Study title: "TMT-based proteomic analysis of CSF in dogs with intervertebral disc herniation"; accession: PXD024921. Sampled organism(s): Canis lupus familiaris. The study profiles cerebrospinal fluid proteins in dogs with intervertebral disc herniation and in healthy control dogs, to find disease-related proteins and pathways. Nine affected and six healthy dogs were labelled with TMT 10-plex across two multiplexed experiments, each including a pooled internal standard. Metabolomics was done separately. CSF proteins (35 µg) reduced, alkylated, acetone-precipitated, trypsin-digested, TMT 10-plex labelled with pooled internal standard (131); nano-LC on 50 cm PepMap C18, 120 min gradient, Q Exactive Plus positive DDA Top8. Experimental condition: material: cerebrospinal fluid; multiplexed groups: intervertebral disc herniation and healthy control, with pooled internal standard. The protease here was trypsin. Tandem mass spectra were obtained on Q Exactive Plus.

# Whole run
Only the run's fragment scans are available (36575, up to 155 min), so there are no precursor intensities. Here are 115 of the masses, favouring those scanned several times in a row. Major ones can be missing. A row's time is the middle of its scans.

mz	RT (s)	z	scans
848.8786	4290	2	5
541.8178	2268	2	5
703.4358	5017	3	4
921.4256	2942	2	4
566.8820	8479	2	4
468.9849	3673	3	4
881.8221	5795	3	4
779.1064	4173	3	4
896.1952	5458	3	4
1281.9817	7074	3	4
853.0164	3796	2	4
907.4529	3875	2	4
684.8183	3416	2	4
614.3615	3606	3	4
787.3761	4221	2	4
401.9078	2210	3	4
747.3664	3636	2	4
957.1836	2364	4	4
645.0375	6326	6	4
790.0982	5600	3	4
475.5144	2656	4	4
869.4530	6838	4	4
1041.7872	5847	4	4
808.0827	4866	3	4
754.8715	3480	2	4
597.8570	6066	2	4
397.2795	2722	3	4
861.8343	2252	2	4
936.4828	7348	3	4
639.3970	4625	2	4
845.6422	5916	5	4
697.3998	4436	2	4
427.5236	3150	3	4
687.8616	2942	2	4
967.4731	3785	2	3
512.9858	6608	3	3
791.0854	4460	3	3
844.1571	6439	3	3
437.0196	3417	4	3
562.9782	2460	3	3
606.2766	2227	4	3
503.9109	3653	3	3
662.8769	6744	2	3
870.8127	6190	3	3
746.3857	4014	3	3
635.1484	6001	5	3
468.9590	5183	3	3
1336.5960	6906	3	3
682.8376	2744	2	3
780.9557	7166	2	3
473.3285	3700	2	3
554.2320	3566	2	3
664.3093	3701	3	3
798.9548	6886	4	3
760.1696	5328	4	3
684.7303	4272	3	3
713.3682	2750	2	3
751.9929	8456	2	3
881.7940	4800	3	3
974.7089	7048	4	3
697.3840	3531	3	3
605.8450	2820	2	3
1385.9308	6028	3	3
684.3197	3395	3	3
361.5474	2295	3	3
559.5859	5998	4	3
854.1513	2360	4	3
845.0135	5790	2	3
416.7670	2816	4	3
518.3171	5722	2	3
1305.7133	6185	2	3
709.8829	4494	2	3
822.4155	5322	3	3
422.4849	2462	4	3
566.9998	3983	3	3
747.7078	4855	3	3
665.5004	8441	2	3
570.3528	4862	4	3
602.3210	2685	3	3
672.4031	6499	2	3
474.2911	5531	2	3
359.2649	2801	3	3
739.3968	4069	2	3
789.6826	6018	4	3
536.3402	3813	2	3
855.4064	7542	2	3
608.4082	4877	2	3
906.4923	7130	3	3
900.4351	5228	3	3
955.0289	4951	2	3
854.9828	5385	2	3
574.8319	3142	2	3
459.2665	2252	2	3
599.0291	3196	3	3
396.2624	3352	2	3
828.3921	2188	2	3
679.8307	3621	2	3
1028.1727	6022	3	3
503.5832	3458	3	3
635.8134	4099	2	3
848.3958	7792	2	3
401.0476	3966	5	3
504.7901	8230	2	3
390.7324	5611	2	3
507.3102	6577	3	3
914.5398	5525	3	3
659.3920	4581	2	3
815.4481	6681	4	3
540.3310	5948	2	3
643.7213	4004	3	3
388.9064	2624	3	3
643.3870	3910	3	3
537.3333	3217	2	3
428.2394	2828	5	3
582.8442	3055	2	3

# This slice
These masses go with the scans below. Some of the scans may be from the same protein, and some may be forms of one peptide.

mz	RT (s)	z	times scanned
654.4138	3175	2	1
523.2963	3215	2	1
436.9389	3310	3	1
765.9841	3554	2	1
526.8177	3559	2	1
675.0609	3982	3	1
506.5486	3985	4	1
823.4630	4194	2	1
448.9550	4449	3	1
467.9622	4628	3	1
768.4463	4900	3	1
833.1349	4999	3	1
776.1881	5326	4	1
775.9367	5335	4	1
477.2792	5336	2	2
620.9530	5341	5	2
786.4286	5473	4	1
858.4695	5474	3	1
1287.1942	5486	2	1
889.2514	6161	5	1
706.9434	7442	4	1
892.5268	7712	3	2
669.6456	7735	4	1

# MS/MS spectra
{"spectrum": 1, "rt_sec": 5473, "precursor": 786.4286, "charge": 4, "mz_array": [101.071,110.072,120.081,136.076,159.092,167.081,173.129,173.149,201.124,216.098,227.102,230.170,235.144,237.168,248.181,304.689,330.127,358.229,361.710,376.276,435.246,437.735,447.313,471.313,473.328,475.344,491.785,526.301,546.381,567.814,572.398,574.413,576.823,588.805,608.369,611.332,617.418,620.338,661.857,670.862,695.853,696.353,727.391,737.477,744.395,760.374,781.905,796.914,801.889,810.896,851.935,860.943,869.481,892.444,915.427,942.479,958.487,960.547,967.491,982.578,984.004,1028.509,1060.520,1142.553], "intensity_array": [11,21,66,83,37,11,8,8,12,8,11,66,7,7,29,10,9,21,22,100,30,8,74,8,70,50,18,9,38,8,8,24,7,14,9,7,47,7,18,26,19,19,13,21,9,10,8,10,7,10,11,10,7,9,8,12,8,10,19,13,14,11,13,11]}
Fragment ions: 376.276 = y1; 475.344 = y2; 574.413 = y3; 737.477 = y4; 358.229 = b1; 727.391 = b5; 967.491 = b16 2+; 1060.520 = b17 2+; 958.487 = b16-H2O 2+; 101.071 = Q immonium; 120.081 = F immonium; 136.076 = Y immonium; 159.092 = W immonium; 230.170 = tag ion
Best match: [TMT6plex]-QPNSAFAAFQNRPSSTWLTAYVVK[TMT6plex] selected as M+1 (fairly confident, 90%)
Protein: Complement C3 (C3, A0A8C0NYP3)

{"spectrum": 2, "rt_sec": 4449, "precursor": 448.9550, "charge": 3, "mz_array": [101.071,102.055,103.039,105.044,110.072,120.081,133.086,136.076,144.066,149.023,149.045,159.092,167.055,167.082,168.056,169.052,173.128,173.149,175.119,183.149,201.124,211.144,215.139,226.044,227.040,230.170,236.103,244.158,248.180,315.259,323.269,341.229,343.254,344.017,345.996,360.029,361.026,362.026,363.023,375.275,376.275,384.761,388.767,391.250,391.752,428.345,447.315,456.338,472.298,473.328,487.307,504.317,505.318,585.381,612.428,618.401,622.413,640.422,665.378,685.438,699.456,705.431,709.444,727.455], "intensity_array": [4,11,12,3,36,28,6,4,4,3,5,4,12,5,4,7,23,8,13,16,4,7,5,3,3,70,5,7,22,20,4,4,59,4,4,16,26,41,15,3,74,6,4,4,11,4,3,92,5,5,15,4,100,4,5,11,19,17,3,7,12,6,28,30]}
Fragment ions: 376.275 = y1; 505.318 = y2; 618.401 = y3; 705.431 = y4; 343.254 = b1; 456.338 = b2; 640.422 = b4; 727.455 = b5; 487.307 = y2-H2O; 244.158 = y2-H2O 2+; 622.413 = b4-H2O; 709.444 = b5-H2O; 315.259 = a1; 428.345 = a2; 612.428 = a4; 699.456 = a5; 173.128 = int SI-CO; 183.149 = int LP-CO; 201.124 = int SI; 211.144 = int LP; 102.055 = E immonium; 230.170 = tag ion
Best match: [TMT6plex]-ILPSSIEK[TMT6plex] (confident, 99%)
Protein: Complement C3 (C3, A0A8C0NYP3)

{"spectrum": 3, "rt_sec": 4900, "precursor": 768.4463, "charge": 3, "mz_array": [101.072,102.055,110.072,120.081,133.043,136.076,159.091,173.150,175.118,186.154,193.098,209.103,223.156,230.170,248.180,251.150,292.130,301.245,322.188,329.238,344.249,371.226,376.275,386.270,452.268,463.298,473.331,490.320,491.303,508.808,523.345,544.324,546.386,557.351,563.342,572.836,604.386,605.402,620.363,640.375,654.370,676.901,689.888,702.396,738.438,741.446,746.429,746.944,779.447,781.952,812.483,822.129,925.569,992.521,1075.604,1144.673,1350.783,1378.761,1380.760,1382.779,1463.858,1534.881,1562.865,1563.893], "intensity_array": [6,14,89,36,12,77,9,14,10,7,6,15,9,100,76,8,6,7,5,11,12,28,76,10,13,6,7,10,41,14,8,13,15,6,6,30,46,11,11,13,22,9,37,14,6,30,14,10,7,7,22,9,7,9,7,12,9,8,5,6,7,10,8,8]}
Fragment ions: 376.275 = y1; 491.303 = y2; 604.386 = y3; 741.446 = y4; 371.226 = y4 2+; 812.483 = y5; 925.569 = y6; 386.270 = b1; 452.268 = b6 2+; 508.808 = b7 2+; 544.324 = b8 2+; 1144.673 = b9; 572.836 = b9 2+; 654.370 = b10 2+; 1378.761 = b11; 689.888 = b11 2+; 746.429 = b12 2+; 781.952 = b13 2+; 209.103 = int AH; 223.156 = int HL-CO; 251.150 = int HL; 292.130 = int AGY; 322.188 = int LAH; 110.072 = H immonium; 136.076 = Y immonium; 230.170 = tag ion
Best match: [TMT6plex]-RPYSVAIAGYALAHLDK[TMT6plex] (confident, 99%)
Protein: Complement C3 (C3, A0A8C0NYP3)

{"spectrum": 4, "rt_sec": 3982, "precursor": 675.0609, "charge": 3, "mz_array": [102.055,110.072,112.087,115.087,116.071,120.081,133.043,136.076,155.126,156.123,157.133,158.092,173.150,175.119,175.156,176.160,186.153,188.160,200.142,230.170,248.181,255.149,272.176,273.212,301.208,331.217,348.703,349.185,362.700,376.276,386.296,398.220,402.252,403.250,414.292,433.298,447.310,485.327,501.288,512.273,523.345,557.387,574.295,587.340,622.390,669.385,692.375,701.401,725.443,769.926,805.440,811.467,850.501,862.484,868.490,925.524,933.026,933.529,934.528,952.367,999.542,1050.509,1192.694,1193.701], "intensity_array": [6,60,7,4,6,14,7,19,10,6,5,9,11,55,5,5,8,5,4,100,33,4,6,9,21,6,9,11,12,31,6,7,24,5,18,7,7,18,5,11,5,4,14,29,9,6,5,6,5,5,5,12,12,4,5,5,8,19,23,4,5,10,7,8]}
Fragment ions: 175.119 = y1; 402.252 = y3; 574.295 = y5; 587.340 = y8 2+; 701.401 = y10 2+; 769.926 = y11 2+; 805.440 = y12 2+; 301.208 = b1; 414.292 = b2; 485.327 = b3; 622.390 = b4; 850.501 = b6; 725.443 = b9 2+; 811.467 = b11 2+; 868.490 = b12 2+; 158.092 = y1-NH3; 273.212 = a1; 386.296 = a2; 669.385 = parent-NH3 3+; 102.055 = E immonium; 110.072 = H immonium; 112.087 = R-NH3 immonium; 230.170 = tag ion
Best match: [TMT6plex]-ALAHLDK[TMT6plex]LEGDNLR (confident, 99%)
Protein: Complement C3 (C3, A0A8C0NYP3)

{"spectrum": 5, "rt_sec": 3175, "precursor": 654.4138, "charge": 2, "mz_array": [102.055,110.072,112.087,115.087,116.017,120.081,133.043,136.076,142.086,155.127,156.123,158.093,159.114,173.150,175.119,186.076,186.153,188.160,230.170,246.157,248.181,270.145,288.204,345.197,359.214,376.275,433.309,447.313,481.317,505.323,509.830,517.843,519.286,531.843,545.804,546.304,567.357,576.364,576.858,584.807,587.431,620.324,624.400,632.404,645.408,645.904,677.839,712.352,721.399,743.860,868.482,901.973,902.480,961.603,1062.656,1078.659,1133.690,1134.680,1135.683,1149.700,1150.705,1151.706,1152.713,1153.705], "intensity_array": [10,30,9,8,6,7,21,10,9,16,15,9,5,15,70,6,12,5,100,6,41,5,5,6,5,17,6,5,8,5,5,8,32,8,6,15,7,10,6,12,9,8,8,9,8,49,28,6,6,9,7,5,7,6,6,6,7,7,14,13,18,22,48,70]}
Fragment ions: 175.119 = y1; 246.157 = y2; 721.399 = y6; 587.431 = b1; 481.317 = b4 2+; 1062.656 = b5; 531.843 = b5 2+; 1133.690 = b6; 567.357 = b6 2+; 158.093 = y1-NH3; 645.408 = parent-H2O 2+; 645.904 = parent-NH3 2+; 112.087 = R-NH3 immonium; 120.081 = F immonium; 230.170 = tag ion
Best match: [TMT6plex]-K[TMT6plex]FLNTAR (leaning, 75%); else anything else (doubtful, 25%)
Protein: Complement C3 (C3, A0A8C0NYP3), if the peptide is right

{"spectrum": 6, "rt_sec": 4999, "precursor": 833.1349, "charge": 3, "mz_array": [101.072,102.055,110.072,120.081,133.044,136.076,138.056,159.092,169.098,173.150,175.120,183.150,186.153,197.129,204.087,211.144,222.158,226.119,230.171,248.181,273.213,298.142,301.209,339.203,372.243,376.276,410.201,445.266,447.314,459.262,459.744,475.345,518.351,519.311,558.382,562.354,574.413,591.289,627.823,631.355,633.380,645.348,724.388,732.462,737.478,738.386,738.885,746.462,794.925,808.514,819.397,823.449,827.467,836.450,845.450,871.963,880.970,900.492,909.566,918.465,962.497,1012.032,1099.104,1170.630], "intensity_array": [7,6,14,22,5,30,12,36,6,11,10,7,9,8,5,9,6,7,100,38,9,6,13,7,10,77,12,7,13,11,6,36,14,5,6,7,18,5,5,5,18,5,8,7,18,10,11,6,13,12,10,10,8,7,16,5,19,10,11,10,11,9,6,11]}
Fragment ions: 376.276 = y1; 475.345 = y2; 574.413 = y3; 737.478 = y4; 808.514 = y5; 909.566 = y6; 1099.104 = y17 2+; 301.209 = b1; 372.243 = b2; 519.311 = b3; 459.262 = b6 2+; 645.348 = b10 2+; 738.386 = b11 2+; 794.925 = b12 2+; 845.450 = b13 2+; 880.970 = b14 2+; 962.497 = b15 2+; 1012.032 = b16 2+; 900.492 = b6-NH3; 1170.630 = b9-H2O; 836.450 = b13-H2O 2+; 871.963 = b14-H2O 2+; 273.213 = a1; 827.467 = parent-NH3 3+; 101.072 = Q immonium; 120.081 = F immonium; 136.076 = Y immonium; 159.092 = W immonium; 230.171 = tag ion; 738.885 = b11 2+ iso1
Best match: [TMT6plex]-AAFQNRPSSTWLTAYVVK[TMT6plex] (confident, 99%)
Protein: Complement C3 (C3, A0A8C0NYP3)

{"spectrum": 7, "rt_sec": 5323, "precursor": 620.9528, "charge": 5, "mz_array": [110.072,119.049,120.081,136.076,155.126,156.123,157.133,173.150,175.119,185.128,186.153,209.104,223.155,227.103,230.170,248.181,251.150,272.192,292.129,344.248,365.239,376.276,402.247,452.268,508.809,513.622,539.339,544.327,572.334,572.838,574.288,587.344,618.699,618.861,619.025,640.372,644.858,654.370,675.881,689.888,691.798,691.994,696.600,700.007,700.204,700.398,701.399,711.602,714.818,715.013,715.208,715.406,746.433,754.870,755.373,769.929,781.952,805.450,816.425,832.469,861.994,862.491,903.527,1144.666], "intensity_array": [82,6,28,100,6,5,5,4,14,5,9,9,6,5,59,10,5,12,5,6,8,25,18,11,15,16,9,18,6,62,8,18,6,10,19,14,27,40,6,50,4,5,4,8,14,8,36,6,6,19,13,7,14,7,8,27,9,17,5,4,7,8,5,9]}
Relative to scan 3, the neutral mass is about 797.41 Da heavier. Shared peaks include scan 3's b7 2+, b8 2+, b9, b9 2+, b10 2+, b11 2+, b12 2+ and b13 2+. Shifted by that mass, divided by the ion's charge: scan 3's y4 2+ to 769.929 (y11 2+ here).
Fragment ions: 175.119 = y1; 402.247 = y3; 816.425 = y7; 587.344 = y8 2+; 644.858 = y9 2+; 701.399 = y10 2+; 769.929 = y11 2+; 513.622 = y11 3+; 805.450 = y12 2+; 861.994 = y13 2+; 903.527 = b6; 452.268 = b6 2+; 508.809 = b7 2+; 544.327 = b8 2+; 1144.666 = b9; 572.838 = b9 2+; 654.370 = b10 2+; 689.888 = b11 2+; 746.433 = b12 2+; 781.952 = b13 2+; 715.406 = b4-H2O; 157.133 = int AI-CO; 185.128 = int AI; 209.104 = int AH; 223.155 = int HL-CO; 251.150 = int HL; 292.129 = int AGY; 110.072 = H immonium; 136.076 = Y immonium; 230.170 = tag ion; 862.491 = y13 2+ iso1
Best match: [TMT6plex]-RPYSVAIAGYALAHLDK[TMT6plex]LEGDNLR (confident, 99%)
Protein: Complement C3 (C3, A0A8C0NYP3)

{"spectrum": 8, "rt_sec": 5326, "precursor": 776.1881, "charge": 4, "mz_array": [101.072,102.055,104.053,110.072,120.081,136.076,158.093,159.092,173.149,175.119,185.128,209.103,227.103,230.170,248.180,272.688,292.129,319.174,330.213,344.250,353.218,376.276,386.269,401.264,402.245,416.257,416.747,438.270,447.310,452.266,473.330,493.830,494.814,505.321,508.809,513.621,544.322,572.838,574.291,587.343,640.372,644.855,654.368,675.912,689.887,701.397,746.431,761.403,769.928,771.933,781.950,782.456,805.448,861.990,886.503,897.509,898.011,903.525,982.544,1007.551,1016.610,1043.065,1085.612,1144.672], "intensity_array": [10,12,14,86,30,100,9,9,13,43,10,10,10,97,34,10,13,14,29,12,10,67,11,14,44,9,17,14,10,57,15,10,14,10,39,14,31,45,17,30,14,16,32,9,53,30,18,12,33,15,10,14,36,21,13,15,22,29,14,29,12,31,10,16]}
Fragment ions: 175.119 = y1; 402.245 = y3; 574.291 = y5; 587.343 = y8 2+; 644.855 = y9 2+; 701.397 = y10 2+; 769.928 = y11 2+; 513.621 = y11 3+; 805.448 = y12 2+; 861.990 = y13 2+; 897.509 = y14 2+; 1007.551 = y16 2+; 1043.065 = y17 2+; 386.269 = b1; 416.747 = b5 2+; 903.525 = b6; 452.266 = b6 2+; 1016.610 = b7; 508.809 = b7 2+; 544.322 = b8 2+; 1144.672 = b9; 572.838 = b9 2+; 654.368 = b10 2+; 689.887 = b11 2+; 746.431 = b12 2+; 781.950 = b13 2+; 158.093 = y1-NH3; 886.503 = b6-NH3; 898.011 = b15-H2O 2+; 185.128 = int AI; 209.103 = int AH; 292.129 = int AGY; 102.055 = E immonium; 110.072 = H immonium; 136.076 = Y immonium; 230.170 = tag ion; 782.456 = b13 2+ iso1
Best match: [TMT6plex]-RPYSVAIAGYALAHLDK[TMT6plex]LEGDNLR selected as M+1 (confident, 99%)
Protein: Complement C3 (C3, A0A8C0NYP3)

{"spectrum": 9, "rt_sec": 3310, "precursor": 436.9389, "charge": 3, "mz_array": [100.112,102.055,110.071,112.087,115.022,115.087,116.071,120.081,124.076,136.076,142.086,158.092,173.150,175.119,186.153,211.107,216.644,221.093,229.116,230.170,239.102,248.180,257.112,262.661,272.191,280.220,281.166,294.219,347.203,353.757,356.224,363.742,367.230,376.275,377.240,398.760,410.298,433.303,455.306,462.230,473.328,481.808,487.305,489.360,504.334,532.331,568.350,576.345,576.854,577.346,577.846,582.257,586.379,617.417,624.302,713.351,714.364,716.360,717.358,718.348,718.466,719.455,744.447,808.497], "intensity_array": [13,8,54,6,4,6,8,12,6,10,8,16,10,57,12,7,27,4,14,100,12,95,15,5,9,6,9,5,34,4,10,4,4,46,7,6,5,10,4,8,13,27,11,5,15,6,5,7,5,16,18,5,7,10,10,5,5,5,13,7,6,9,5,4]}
Fragment ions: 175.119 = y1; 347.203 = y3; 462.230 = y4; 294.219 = b1 2+; 481.808 = b4 2+; 532.331 = b5 2+; 158.092 = y1-NH3; 112.087 = R-NH3 immonium; 120.081 = F immonium; 230.170 = tag ion
Best match: [TMT6plex]-K[TMT6plex]FLN[Deamidated]TAR (confident, 99%)
Protein: Complement C3 (C3, A0A8C0NYP3)

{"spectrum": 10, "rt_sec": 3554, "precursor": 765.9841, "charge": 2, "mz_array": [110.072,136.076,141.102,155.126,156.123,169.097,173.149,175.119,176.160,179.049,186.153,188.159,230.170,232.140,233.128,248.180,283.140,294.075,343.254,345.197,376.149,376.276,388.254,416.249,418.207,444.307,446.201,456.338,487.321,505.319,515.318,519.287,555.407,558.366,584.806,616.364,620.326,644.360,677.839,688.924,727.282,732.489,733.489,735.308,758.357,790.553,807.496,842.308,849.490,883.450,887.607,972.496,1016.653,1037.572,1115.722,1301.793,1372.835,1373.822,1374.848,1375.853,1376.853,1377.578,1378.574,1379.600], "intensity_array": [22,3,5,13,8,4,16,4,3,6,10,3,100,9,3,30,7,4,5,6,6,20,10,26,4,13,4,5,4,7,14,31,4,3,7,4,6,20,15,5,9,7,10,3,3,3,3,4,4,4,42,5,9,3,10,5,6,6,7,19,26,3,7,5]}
Fragment ions: 376.276 = y1; 790.553 = y3; 887.607 = y4; 444.307 = y4 2+; 1016.653 = y5; 1115.722 = y6; 558.366 = y6 2+; 416.249 = b1; 515.318 = b2; 644.360 = b3; 388.254 = a1; 487.321 = a2; 616.364 = a3; 230.170 = tag ion
Best match: [TMT6plex]-WVEPGK[TMT6plex]K[TMT6plex] (confident, 99%)
Protein: Complement C3 (C3, A0A8C0NYP3)

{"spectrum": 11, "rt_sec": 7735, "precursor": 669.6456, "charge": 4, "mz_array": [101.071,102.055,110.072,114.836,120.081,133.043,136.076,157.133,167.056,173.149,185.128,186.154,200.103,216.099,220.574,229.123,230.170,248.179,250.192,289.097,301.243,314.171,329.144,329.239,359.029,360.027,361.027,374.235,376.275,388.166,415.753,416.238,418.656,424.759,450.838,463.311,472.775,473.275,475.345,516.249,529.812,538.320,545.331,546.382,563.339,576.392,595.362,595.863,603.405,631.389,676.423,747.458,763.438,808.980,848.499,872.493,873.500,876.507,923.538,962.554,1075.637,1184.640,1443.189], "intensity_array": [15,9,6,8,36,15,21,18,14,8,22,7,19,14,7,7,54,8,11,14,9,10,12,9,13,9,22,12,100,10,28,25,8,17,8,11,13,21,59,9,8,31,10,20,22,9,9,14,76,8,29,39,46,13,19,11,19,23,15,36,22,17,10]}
Fragment ions: 376.275 = y1; 475.345 = y2; 546.382 = y3; 603.405 = y4; 763.438 = y5; 329.239 = b1; 563.339 = b3; 676.423 = b4; 747.458 = b5; 962.554 = b7; 1075.637 = b8; 545.331 = b3-H2O; 301.243 = a1; 157.133 = int LA-CO; 185.128 = int LA; 200.103 = int AQ; 216.099 = int TN; 289.097 = int C[Carbamidomethyl]GA; 314.171 = int AIE; 329.144 = int EAQ; 388.166 = int C[Carbamidomethyl]GAV; 101.071 = Q immonium; 102.055 = E immonium; 120.081 = F immonium; 133.043 = C(cam) immonium; 230.170 = tag ion
Best match: [TMT6plex]-VFSLATNLIAIEAQVLC[Carbamidomethyl]GAVK[TMT6plex] (confident, 99%)
Protein: Complement C3 (C3, A0A8C0NYP3)

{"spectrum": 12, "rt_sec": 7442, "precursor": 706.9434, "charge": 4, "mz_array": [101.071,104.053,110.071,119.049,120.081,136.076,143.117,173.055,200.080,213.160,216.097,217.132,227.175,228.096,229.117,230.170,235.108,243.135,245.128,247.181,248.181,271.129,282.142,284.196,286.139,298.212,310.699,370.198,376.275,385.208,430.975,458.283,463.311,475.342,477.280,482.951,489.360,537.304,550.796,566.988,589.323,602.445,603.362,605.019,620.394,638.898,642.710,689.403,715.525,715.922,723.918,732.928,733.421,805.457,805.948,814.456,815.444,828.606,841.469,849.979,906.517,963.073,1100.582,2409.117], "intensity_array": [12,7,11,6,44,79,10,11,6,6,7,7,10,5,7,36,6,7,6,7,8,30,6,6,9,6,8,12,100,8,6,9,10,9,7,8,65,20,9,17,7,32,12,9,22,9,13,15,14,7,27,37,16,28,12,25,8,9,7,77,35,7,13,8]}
Fragment ions: 376.275 = y1; 489.360 = y2; 602.445 = y3; 715.525 = y4; 828.606 = y5; 603.362 = b6 2+; 638.898 = b7 2+; 689.403 = b8 2+; 732.928 = b9 2+; 814.456 = b10 2+; 849.979 = b11 2+; 906.517 = b12 2+; 963.073 = b13 2+; 723.918 = b9-H2O 2+; 805.457 = b10-H2O 2+; 805.948 = b10-NH3 2+; 841.469 = b11-NH3 2+; 227.175 = int LL; 229.117 = int VE; 235.108 = int YA; 298.212 = int ALL; 136.076 = Y immonium; 230.170 = tag ion
Best match: [TMT6plex]-K[TMT6plex]LYNVEATSYALLALLLLK[TMT6plex] selected as M+1 (confident, 99%)
Protein: Complement C3 (C3, A0A8C0NYP3)

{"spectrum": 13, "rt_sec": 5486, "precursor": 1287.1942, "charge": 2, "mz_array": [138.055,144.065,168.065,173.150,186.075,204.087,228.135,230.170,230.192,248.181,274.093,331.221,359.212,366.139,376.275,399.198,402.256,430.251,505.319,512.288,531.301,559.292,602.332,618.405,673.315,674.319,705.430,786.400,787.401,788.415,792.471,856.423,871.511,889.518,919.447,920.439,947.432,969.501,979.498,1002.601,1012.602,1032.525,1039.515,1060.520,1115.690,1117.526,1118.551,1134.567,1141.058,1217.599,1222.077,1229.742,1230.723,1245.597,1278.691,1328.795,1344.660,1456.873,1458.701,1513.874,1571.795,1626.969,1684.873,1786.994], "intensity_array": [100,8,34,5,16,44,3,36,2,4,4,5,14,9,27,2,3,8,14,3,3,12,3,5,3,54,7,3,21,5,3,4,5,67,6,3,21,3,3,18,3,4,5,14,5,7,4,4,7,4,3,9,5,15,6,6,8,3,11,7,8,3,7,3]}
Relative to scan 2, the neutral mass is about 1228.53 Da heavier. Shared peaks include scan 2's y1, y2, y3 and y4. Shifted by that mass: scan 2's b1 to 1571.795 (b12 here), b2 to 1684.873 (b13 here).
Fragment ions: 376.275 = y1; 505.319 = y2; 618.405 = y3; 705.430 = y4; 792.471 = y5; 889.518 = y6; 1002.601 = y7; 1115.690 = y8; 1229.742 = y9; 1328.795 = y10; 1456.873 = y11; 1513.874 = y12; 1626.969 = y13; 1786.994 = y14; 359.212 = b1; 430.251 = b2; 559.292 = b3; 674.319 = b4; 787.401 = b5; 947.432 = b6; 1060.520 = b7; 1117.526 = b8; 1245.597 = b9; 1344.660 = b10; 1458.701 = b11; 1571.795 = b12; 1684.873 = b13; 871.511 = y6-H2O; 331.221 = a1; 402.256 = a2; 531.301 = a3; 1032.525 = a7; 1217.599 = a9; 1278.691 = parent-NH3 2+; 228.135 = int QV; 399.198 = int GQVN; 230.170 = tag ion
Best match: [TMT6plex]-EAEDIC[Carbamidomethyl]IGQVNILPSSIEK[TMT6plex] (confident, 99%)
Protein: Complement C3 (C3, A0A8C0NYP3)

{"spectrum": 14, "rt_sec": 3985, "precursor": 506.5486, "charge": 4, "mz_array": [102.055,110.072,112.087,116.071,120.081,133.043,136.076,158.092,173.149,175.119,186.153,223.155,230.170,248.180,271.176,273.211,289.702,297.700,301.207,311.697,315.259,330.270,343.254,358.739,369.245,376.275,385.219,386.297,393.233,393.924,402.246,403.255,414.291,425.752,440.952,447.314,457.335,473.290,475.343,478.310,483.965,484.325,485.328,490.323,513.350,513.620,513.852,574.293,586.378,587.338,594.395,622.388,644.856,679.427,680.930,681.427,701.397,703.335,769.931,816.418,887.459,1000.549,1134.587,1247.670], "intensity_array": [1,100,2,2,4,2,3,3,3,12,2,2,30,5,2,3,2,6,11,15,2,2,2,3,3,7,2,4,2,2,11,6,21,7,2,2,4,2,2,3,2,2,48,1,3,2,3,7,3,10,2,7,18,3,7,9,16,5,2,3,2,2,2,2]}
Same neutral mass as scan 4, at another charge and at about the same time. Shared peaks include that scan's b3, b4, y1, y3, y5, y8 2+, y10 2+ and y11 2+.
Fragment ions: 175.119 = y1; 402.246 = y3; 574.293 = y5; 703.335 = y6; 816.418 = y7; 587.338 = y8 2+; 644.856 = y9 2+; 701.397 = y10 2+; 769.931 = y11 2+; 513.620 = y11 3+; 301.207 = b1; 414.291 = b2; 485.328 = b3; 622.388 = b4; 311.697 = b4 2+; 425.752 = b6 2+; 403.255 = b7 3+; 440.952 = b8 3+; 483.965 = b9 3+; 158.092 = y1-NH3; 271.176 = y2-NH3; 385.219 = y3-NH3; 273.211 = a1; 386.297 = a2; 457.335 = a3; 594.395 = a4; 473.290 = int DK[TMT6plex]; 586.378 = int LDK[TMT6plex]; 102.055 = E immonium; 110.072 = H immonium; 112.087 = R-NH3 immonium; 230.170 = tag ion
Best match: [TMT6plex]-ALAHLDK[TMT6plex]LEGDNLR (confident, 99%)
Protein: Complement C3 (C3, A0A8C0NYP3)

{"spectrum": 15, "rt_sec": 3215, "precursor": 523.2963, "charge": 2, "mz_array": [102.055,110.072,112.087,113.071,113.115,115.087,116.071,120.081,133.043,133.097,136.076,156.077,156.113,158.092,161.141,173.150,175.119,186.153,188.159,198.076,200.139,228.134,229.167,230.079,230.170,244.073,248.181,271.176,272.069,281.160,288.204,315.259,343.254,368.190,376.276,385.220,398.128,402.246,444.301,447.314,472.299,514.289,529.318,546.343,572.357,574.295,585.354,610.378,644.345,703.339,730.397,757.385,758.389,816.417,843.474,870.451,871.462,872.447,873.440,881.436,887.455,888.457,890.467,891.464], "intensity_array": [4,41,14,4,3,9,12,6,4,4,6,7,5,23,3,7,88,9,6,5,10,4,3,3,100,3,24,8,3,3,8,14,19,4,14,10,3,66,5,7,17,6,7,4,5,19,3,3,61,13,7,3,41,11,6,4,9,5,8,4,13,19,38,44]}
Relative to scan 4, this peptide measures about 977.58 Da lighter. The peaks in common include that scan's y1, y3 and y5.
Fragment ions: 175.119 = y1; 288.204 = y2; 402.246 = y3; 574.295 = y5; 703.339 = y6; 343.254 = b1; 472.299 = b2; 529.318 = b3; 644.345 = b4; 758.389 = b5; 158.092 = y1-NH3; 271.176 = y2-NH3; 385.220 = y3-NH3; 315.259 = a1; 444.301 = a2; 730.397 = a5; 514.289 = parent-H2O 2+; 200.139 = int NL-CO; 228.134 = int NL; 230.079 = int DN; 102.055 = E immonium; 112.087 = R-NH3 immonium; 230.170 = tag ion
Best match: [TMT6plex]-LEGDNLR (fairly confident, 90%)
Protein: Complement C3 (C3, A0A8C0NYP3)

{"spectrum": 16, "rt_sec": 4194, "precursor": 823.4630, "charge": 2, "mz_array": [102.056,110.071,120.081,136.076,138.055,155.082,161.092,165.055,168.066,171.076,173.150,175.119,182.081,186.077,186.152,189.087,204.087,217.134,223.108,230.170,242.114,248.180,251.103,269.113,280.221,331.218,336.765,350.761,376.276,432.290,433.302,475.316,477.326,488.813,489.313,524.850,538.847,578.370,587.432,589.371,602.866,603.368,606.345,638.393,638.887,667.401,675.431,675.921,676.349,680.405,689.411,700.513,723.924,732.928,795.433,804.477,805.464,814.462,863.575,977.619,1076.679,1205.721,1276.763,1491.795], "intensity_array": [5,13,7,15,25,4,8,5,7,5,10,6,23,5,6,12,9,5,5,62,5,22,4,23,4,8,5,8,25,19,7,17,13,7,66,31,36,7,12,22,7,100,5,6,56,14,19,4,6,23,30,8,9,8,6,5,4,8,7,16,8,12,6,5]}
Fragment ions: 182.081 = y1; 269.113 = y2; 587.432 = b1; 700.513 = b2; 863.575 = b3; 977.619 = b4; 1076.679 = b5; 538.847 = b5 2+; 1205.721 = b6; 603.368 = b6 2+; 1276.763 = b7; 638.887 = b7 2+; 689.411 = b8 2+; 732.928 = b9 2+; 251.103 = y2-H2O; 680.405 = b8-H2O 2+; 723.924 = b9-H2O 2+; 814.462 = parent-H2O 2+; 161.092 = int TS-CO; 171.076 = int TS-H2O; 189.087 = int TS; 102.056 = E immonium; 136.076 = Y immonium; 230.170 = tag ion
Best match: [TMT6plex]-K[TMT6plex]LYNVEATSY (confident, 99%)
Protein: Complement C3 (C3, A0A8C0NYP3)

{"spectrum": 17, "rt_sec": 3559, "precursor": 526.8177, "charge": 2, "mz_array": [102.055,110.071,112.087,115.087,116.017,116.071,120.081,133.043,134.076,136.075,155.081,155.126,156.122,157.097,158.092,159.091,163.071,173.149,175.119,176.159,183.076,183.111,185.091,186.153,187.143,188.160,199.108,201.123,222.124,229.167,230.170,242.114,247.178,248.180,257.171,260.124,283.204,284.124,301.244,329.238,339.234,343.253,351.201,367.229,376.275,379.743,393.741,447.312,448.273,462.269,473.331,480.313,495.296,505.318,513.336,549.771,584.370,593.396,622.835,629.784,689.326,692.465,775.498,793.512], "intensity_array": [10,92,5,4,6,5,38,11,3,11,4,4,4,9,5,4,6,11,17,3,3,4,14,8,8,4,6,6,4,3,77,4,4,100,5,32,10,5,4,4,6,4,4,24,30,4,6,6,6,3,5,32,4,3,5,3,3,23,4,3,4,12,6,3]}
Fragment ions: 163.071 = y2; 260.124 = y3; 367.229 = b1; 480.313 = b2; 593.396 = b3; 692.465 = b4; 793.512 = b5; 242.114 = y3-H2O; 775.498 = b5-H2O; 339.234 = a1; 110.071 = H immonium; 230.170 = tag ion
Best match: [TMT6plex]-HLIVTPSG (confident, 99%)
Protein: Complement C3 (C3, A0A8C0NYP3)

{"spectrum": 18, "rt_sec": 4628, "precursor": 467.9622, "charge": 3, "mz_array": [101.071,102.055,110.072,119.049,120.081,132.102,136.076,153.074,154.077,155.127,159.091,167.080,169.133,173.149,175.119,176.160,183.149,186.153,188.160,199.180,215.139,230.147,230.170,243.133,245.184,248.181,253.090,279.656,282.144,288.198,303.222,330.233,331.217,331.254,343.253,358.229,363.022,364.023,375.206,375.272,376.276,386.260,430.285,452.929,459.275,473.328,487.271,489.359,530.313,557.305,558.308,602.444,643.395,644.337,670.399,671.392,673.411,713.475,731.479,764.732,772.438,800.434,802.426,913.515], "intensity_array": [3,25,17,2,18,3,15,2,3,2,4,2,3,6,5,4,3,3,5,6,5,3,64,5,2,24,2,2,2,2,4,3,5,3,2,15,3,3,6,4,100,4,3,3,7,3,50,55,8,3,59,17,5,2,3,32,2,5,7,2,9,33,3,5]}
Fragment ions: 376.276 = y1; 489.359 = y2; 245.184 = y2 2+; 602.444 = y3; 358.229 = b1; 487.271 = b2; 558.308 = b3; 671.392 = b4; 800.434 = b5; 913.515 = b6; 713.475 = y4-H2O; 330.233 = a1; 459.275 = a2; 530.313 = a3; 643.395 = a4; 772.438 = a5; 215.139 = int LE-CO; 243.133 = int LE; 101.071 = Q immonium; 102.055 = E immonium; 230.170 = tag ion
Best match: [TMT6plex]-QEALELIK[TMT6plex] (confident, 99%)
Protein: Complement C3 (C3, A0A8C0NYP3)

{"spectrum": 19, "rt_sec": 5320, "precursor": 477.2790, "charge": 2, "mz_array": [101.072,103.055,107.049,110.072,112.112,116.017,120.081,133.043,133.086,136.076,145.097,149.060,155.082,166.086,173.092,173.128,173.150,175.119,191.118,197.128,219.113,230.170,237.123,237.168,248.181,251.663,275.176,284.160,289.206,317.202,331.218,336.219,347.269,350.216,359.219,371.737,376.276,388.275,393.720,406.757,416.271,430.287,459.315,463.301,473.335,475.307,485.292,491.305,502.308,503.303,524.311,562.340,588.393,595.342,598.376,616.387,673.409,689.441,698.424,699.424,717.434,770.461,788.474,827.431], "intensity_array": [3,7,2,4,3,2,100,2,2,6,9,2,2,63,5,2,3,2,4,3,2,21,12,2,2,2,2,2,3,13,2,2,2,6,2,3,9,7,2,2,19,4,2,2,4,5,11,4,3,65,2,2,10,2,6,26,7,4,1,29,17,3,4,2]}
Fragment ions: 166.086 = y1; 237.123 = y2; 317.202 = b1; 416.271 = b2; 503.303 = b3; 616.387 = b4; 717.434 = b5; 788.474 = b6; 219.113 = y2-H2O; 485.292 = b3-H2O; 598.376 = b4-H2O; 699.424 = b5-H2O; 770.461 = b6-H2O; 289.206 = a1; 388.275 = a2; 475.307 = a3; 588.393 = a4; 689.441 = a5; 145.097 = int TA-CO; 155.082 = int TA-H2O; 173.092 = int TA; 120.081 = F immonium; 230.170 = tag ion
Best match: [TMT6plex]-SVSLTAF (confident, 99%)
Protein: Complement C3 (C3, A0A8C0NYP3)

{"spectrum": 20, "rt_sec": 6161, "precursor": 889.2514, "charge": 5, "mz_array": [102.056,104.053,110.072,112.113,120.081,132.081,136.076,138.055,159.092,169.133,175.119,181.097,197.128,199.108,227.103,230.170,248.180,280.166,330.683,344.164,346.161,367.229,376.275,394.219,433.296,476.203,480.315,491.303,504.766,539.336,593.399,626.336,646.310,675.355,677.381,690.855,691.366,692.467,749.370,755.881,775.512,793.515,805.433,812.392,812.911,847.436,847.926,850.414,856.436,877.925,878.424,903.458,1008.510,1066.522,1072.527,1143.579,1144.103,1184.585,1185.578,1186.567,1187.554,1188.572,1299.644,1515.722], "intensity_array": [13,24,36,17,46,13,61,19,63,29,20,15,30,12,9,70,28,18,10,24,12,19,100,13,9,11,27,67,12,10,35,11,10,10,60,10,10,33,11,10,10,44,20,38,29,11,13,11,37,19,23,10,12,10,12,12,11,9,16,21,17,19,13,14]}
Compared with scan 17, this peptide measures about 3389.60 Da heavier. Shared peaks include that scan's b1, b2, b3, b4 and b5.
Fragment ions: 376.275 = y1; 491.303 = y2; 677.381 = y3; 805.433 = y4; 367.229 = b1; 480.315 = b2; 593.399 = b3; 692.467 = b4; 793.515 = b5; 626.336 = b10 2+; 690.855 = b11 2+; 812.392 = b13 2+; 877.925 = b14 2+; 330.683 = y3-NH3 2+; 394.219 = y4-H2O 2+; 775.512 = b5-H2O; 181.097 = int TP-H2O; 199.108 = int TP; 102.056 = E immonium; 104.053 = M immonium; 110.072 = H immonium; 136.076 = Y immonium; 159.092 = W immonium; 230.170 = tag ion; 878.424 = b14 2+ iso1
Best match: [TMT6plex]-HLIVTPSGC[Carbamidomethyl]GEQN[Deamidated]MIGMTPTVIALHYLDQTEQWDK[TMT6plex] (fairly confident, 85%); else [TMT6plex]-HLIVTPSGC[Carbamidomethyl]GEQ[Deamidated]NMIGMTPTVIALHYLDQTEQWDK[TMT6plex] (doubtful, 5%)
The peaks do not settle the modification site.
Protein: Complement C3 (C3, A0A8C0NYP3)

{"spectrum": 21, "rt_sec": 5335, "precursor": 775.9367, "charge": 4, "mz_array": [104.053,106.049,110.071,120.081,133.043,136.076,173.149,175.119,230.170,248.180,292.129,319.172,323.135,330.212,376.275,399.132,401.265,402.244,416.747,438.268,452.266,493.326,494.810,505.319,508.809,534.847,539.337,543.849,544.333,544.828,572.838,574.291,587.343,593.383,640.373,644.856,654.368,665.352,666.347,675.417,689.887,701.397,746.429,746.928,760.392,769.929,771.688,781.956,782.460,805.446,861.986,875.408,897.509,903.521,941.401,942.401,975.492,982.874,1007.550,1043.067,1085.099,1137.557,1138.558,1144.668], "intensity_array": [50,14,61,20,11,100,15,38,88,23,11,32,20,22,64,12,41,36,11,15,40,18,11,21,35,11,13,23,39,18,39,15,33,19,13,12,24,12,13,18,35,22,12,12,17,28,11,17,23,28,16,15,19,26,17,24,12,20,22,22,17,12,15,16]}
The same neutral mass as scan 7, at another charge and at about the same time. The peaks in common include scan 7's y1, y3, y8 2+, y9 2+, y10 2+, y11 2+, y12 2+ and y13 2+.
Fragment ions: 175.119 = y1; 402.244 = y3; 574.291 = y5; 587.343 = y8 2+; 644.856 = y9 2+; 701.397 = y10 2+; 769.929 = y11 2+; 805.446 = y12 2+; 861.986 = y13 2+; 897.509 = y14 2+; 1007.550 = y16 2+; 1043.067 = y17 2+; 416.747 = b5 2+; 903.521 = b6; 452.266 = b6 2+; 508.809 = b7 2+; 1144.668 = b9; 572.838 = b9 2+; 654.368 = b10 2+; 689.887 = b11 2+; 746.429 = b12 2+; 771.688 = parent-NH3 4+; 292.129 = int AGY; 110.071 = H immonium; 136.076 = Y immonium; 230.170 = tag ion; 746.928 = b12 2+ iso1
Best match: [TMT6plex]-RPYSVAIAGYALAHLDK[TMT6plex]LEGDNLR (confident, 99%)
Protein: Complement C3 (C3, A0A8C0NYP3)

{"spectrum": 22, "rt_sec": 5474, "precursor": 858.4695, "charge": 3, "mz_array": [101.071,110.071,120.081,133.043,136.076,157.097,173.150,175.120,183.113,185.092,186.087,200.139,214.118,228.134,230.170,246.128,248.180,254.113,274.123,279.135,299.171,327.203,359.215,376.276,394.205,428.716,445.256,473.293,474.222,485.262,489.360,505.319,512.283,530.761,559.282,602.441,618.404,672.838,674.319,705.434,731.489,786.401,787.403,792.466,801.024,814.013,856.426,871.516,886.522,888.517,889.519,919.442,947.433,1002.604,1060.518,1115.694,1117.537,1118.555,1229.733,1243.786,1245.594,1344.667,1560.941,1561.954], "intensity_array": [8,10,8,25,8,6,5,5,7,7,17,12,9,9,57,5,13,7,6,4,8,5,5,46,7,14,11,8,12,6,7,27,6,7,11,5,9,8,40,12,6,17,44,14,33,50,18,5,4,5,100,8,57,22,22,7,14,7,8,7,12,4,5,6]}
The same neutral mass as scan 13, at another charge and at about the same time. Shared peaks include that scan's y2, y3, y4, y5, y6, y7, y8 and y9.
Fragment ions: 376.276 = y1; 505.319 = y2; 618.404 = y3; 705.434 = y4; 792.466 = y5; 889.519 = y6; 1002.604 = y7; 1115.694 = y8; 1229.733 = y9; 359.215 = b1; 674.319 = b4; 787.403 = b5; 947.433 = b6; 1060.518 = b7; 1117.537 = b8; 1245.594 = b9; 1344.667 = b10; 871.516 = y6-H2O; 919.442 = a6; 157.097 = int PS-CO; 185.092 = int PS; 186.087 = int GQ; 200.139 = int QV-CO; 214.118 = int VN; 228.134 = int QV; 246.128 = int IC[Carbamidomethyl]-CO; 274.123 = int IC[Carbamidomethyl]; 299.171 = int IGQ; 327.203 = int VNI; 101.071 = Q immonium; 133.043 = C(cam) immonium; 230.170 = tag ion
Best match: [TMT6plex]-EAEDIC[Carbamidomethyl]IGQVNILPSSIEK[TMT6plex] (confident, 99%)
Protein: Complement C3 (C3, A0A8C0NYP3)

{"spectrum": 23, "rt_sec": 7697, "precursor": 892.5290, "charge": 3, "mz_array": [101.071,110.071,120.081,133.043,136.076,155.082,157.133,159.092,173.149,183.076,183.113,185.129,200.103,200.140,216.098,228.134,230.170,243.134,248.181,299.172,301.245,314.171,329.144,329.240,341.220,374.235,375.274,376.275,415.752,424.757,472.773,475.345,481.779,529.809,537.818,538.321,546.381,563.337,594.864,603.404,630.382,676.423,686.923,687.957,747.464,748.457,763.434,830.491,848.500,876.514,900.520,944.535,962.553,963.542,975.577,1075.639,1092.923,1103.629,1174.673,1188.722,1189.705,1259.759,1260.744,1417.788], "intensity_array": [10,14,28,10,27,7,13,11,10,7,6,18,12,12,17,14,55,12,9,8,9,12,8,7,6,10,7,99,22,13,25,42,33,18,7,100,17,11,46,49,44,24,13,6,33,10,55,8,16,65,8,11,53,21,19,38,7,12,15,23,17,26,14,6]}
The same neutral mass as scan 11, at another charge. Recurring here: scan 11's b5, b7, b8, y1, y2, y3, y4 and y5.
Fragment ions: 376.275 = y1; 475.345 = y2; 546.381 = y3; 603.404 = y4; 763.434 = y5; 876.514 = y6; 975.577 = y7; 1103.629 = y8; 1174.673 = y9; 329.240 = b1; 563.337 = b3; 676.423 = b4; 747.464 = b5; 848.500 = b6; 962.553 = b7; 1075.639 = b8; 1188.722 = b9; 1259.759 = b10; 830.491 = b6-H2O; 944.535 = b7-H2O; 301.245 = a1; 157.133 = int LA-CO; 185.129 = int LA; 200.103 = int AQ; 200.140 = int NL-CO; 216.098 = int TN; 228.134 = int NL; 243.134 = int IE; 299.172 = int AQV; 314.171 = int AIE; 329.144 = int EAQ; 341.220 = int NLI; 101.071 = Q immonium; 120.081 = F immonium; 133.043 = C(cam) immonium; 230.170 = tag ion
Best match: [TMT6plex]-VFSLATNLIAIEAQVLC[Carbamidomethyl]GAVK[TMT6plex] (fairly confident, 90%)
Protein: Complement C3 (C3, A0A8C0NYP3)

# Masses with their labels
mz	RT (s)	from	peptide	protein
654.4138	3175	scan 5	[TMT6plex]-K[TMT6plex]FLNTAR (uncertain)	Complement C3 (A0A8C0NYP3), if the peptide is right
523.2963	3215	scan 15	[TMT6plex]-LEGDNLR	Complement C3 (A0A8C0NYP3)
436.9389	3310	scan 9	[TMT6plex]-K[TMT6plex]FLN[Deamidated]TAR	Complement C3 (A0A8C0NYP3)
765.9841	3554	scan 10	[TMT6plex]-WVEPGK[TMT6plex]K[TMT6plex]	Complement C3 (A0A8C0NYP3)
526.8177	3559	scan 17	[TMT6plex]-HLIVTPSG	Complement C3 (A0A8C0NYP3)
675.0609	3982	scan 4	[TMT6plex]-ALAHLDK[TMT6plex]LEGDNLR	Complement C3 (A0A8C0NYP3)
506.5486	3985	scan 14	[TMT6plex]-ALAHLDK[TMT6plex]LEGDNLR	Complement C3 (A0A8C0NYP3)
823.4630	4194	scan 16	[TMT6plex]-K[TMT6plex]LYNVEATSY	Complement C3 (A0A8C0NYP3)
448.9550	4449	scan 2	[TMT6plex]-ILPSSIEK[TMT6plex]	Complement C3 (A0A8C0NYP3)
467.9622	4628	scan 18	[TMT6plex]-QEALELIK[TMT6plex]	Complement C3 (A0A8C0NYP3)
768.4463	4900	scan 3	[TMT6plex]-RPYSVAIAGYALAHLDK[TMT6plex]	Complement C3 (A0A8C0NYP3)
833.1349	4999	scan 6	[TMT6plex]-AAFQNRPSSTWLTAYVVK[TMT6plex]	Complement C3 (A0A8C0NYP3)
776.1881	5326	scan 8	[TMT6plex]-RPYSVAIAGYALAHLDK[TMT6plex]LEGDNLR selected as M+1	Complement C3 (A0A8C0NYP3)
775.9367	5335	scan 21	[TMT6plex]-RPYSVAIAGYALAHLDK[TMT6plex]LEGDNLR	Complement C3 (A0A8C0NYP3)
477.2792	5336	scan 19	[TMT6plex]-SVSLTAF	Complement C3 (A0A8C0NYP3)
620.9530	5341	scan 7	[TMT6plex]-RPYSVAIAGYALAHLDK[TMT6plex]LEGDNLR	Complement C3 (A0A8C0NYP3)
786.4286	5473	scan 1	[TMT6plex]-QPNSAFAAFQNRPSSTWLTAYVVK[TMT6plex] selected as M+1	Complement C3 (A0A8C0NYP3)
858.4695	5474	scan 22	[TMT6plex]-EAEDIC[Carbamidomethyl]IGQVNILPSSIEK[TMT6plex]	Complement C3 (A0A8C0NYP3)
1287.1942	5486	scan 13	[TMT6plex]-EAEDIC[Carbamidomethyl]IGQVNILPSSIEK[TMT6plex]	Complement C3 (A0A8C0NYP3)
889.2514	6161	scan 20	[TMT6plex]-HLIVTPSGC[Carbamidomethyl]GEQN[Deamidated]MIGMTPTVIALHYLDQTEQWDK[TMT6plex] (site uncertain)	Complement C3 (A0A8C0NYP3)
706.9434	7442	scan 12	[TMT6plex]-K[TMT6plex]LYNVEATSYALLALLLLK[TMT6plex] selected as M+1	Complement C3 (A0A8C0NYP3)
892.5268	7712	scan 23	[TMT6plex]-VFSLATNLIAIEAQVLC[Carbamidomethyl]GAVK[TMT6plex]	Complement C3 (A0A8C0NYP3)
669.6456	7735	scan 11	[TMT6plex]-VFSLATNLIAIEAQVLC[Carbamidomethyl]GAVK[TMT6plex]	Complement C3 (A0A8C0NYP3)

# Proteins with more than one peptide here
- Scans 1, 2, 3, 4, 6, 7, 8, 9, 10, 11, 12, 13, 14, 15, 16, 17, 18, 19, 20, 21, 22 and 23: 17 peptides of Complement C3 (C3, A0A8C0NYP3). These scans cover residues 1052-1086, 1093-1100, 1111-1155, 1190-1196, 1203-1221, 1235-1265 and 1270-1294 of its 1713 residues. Scan 5 may belong here too.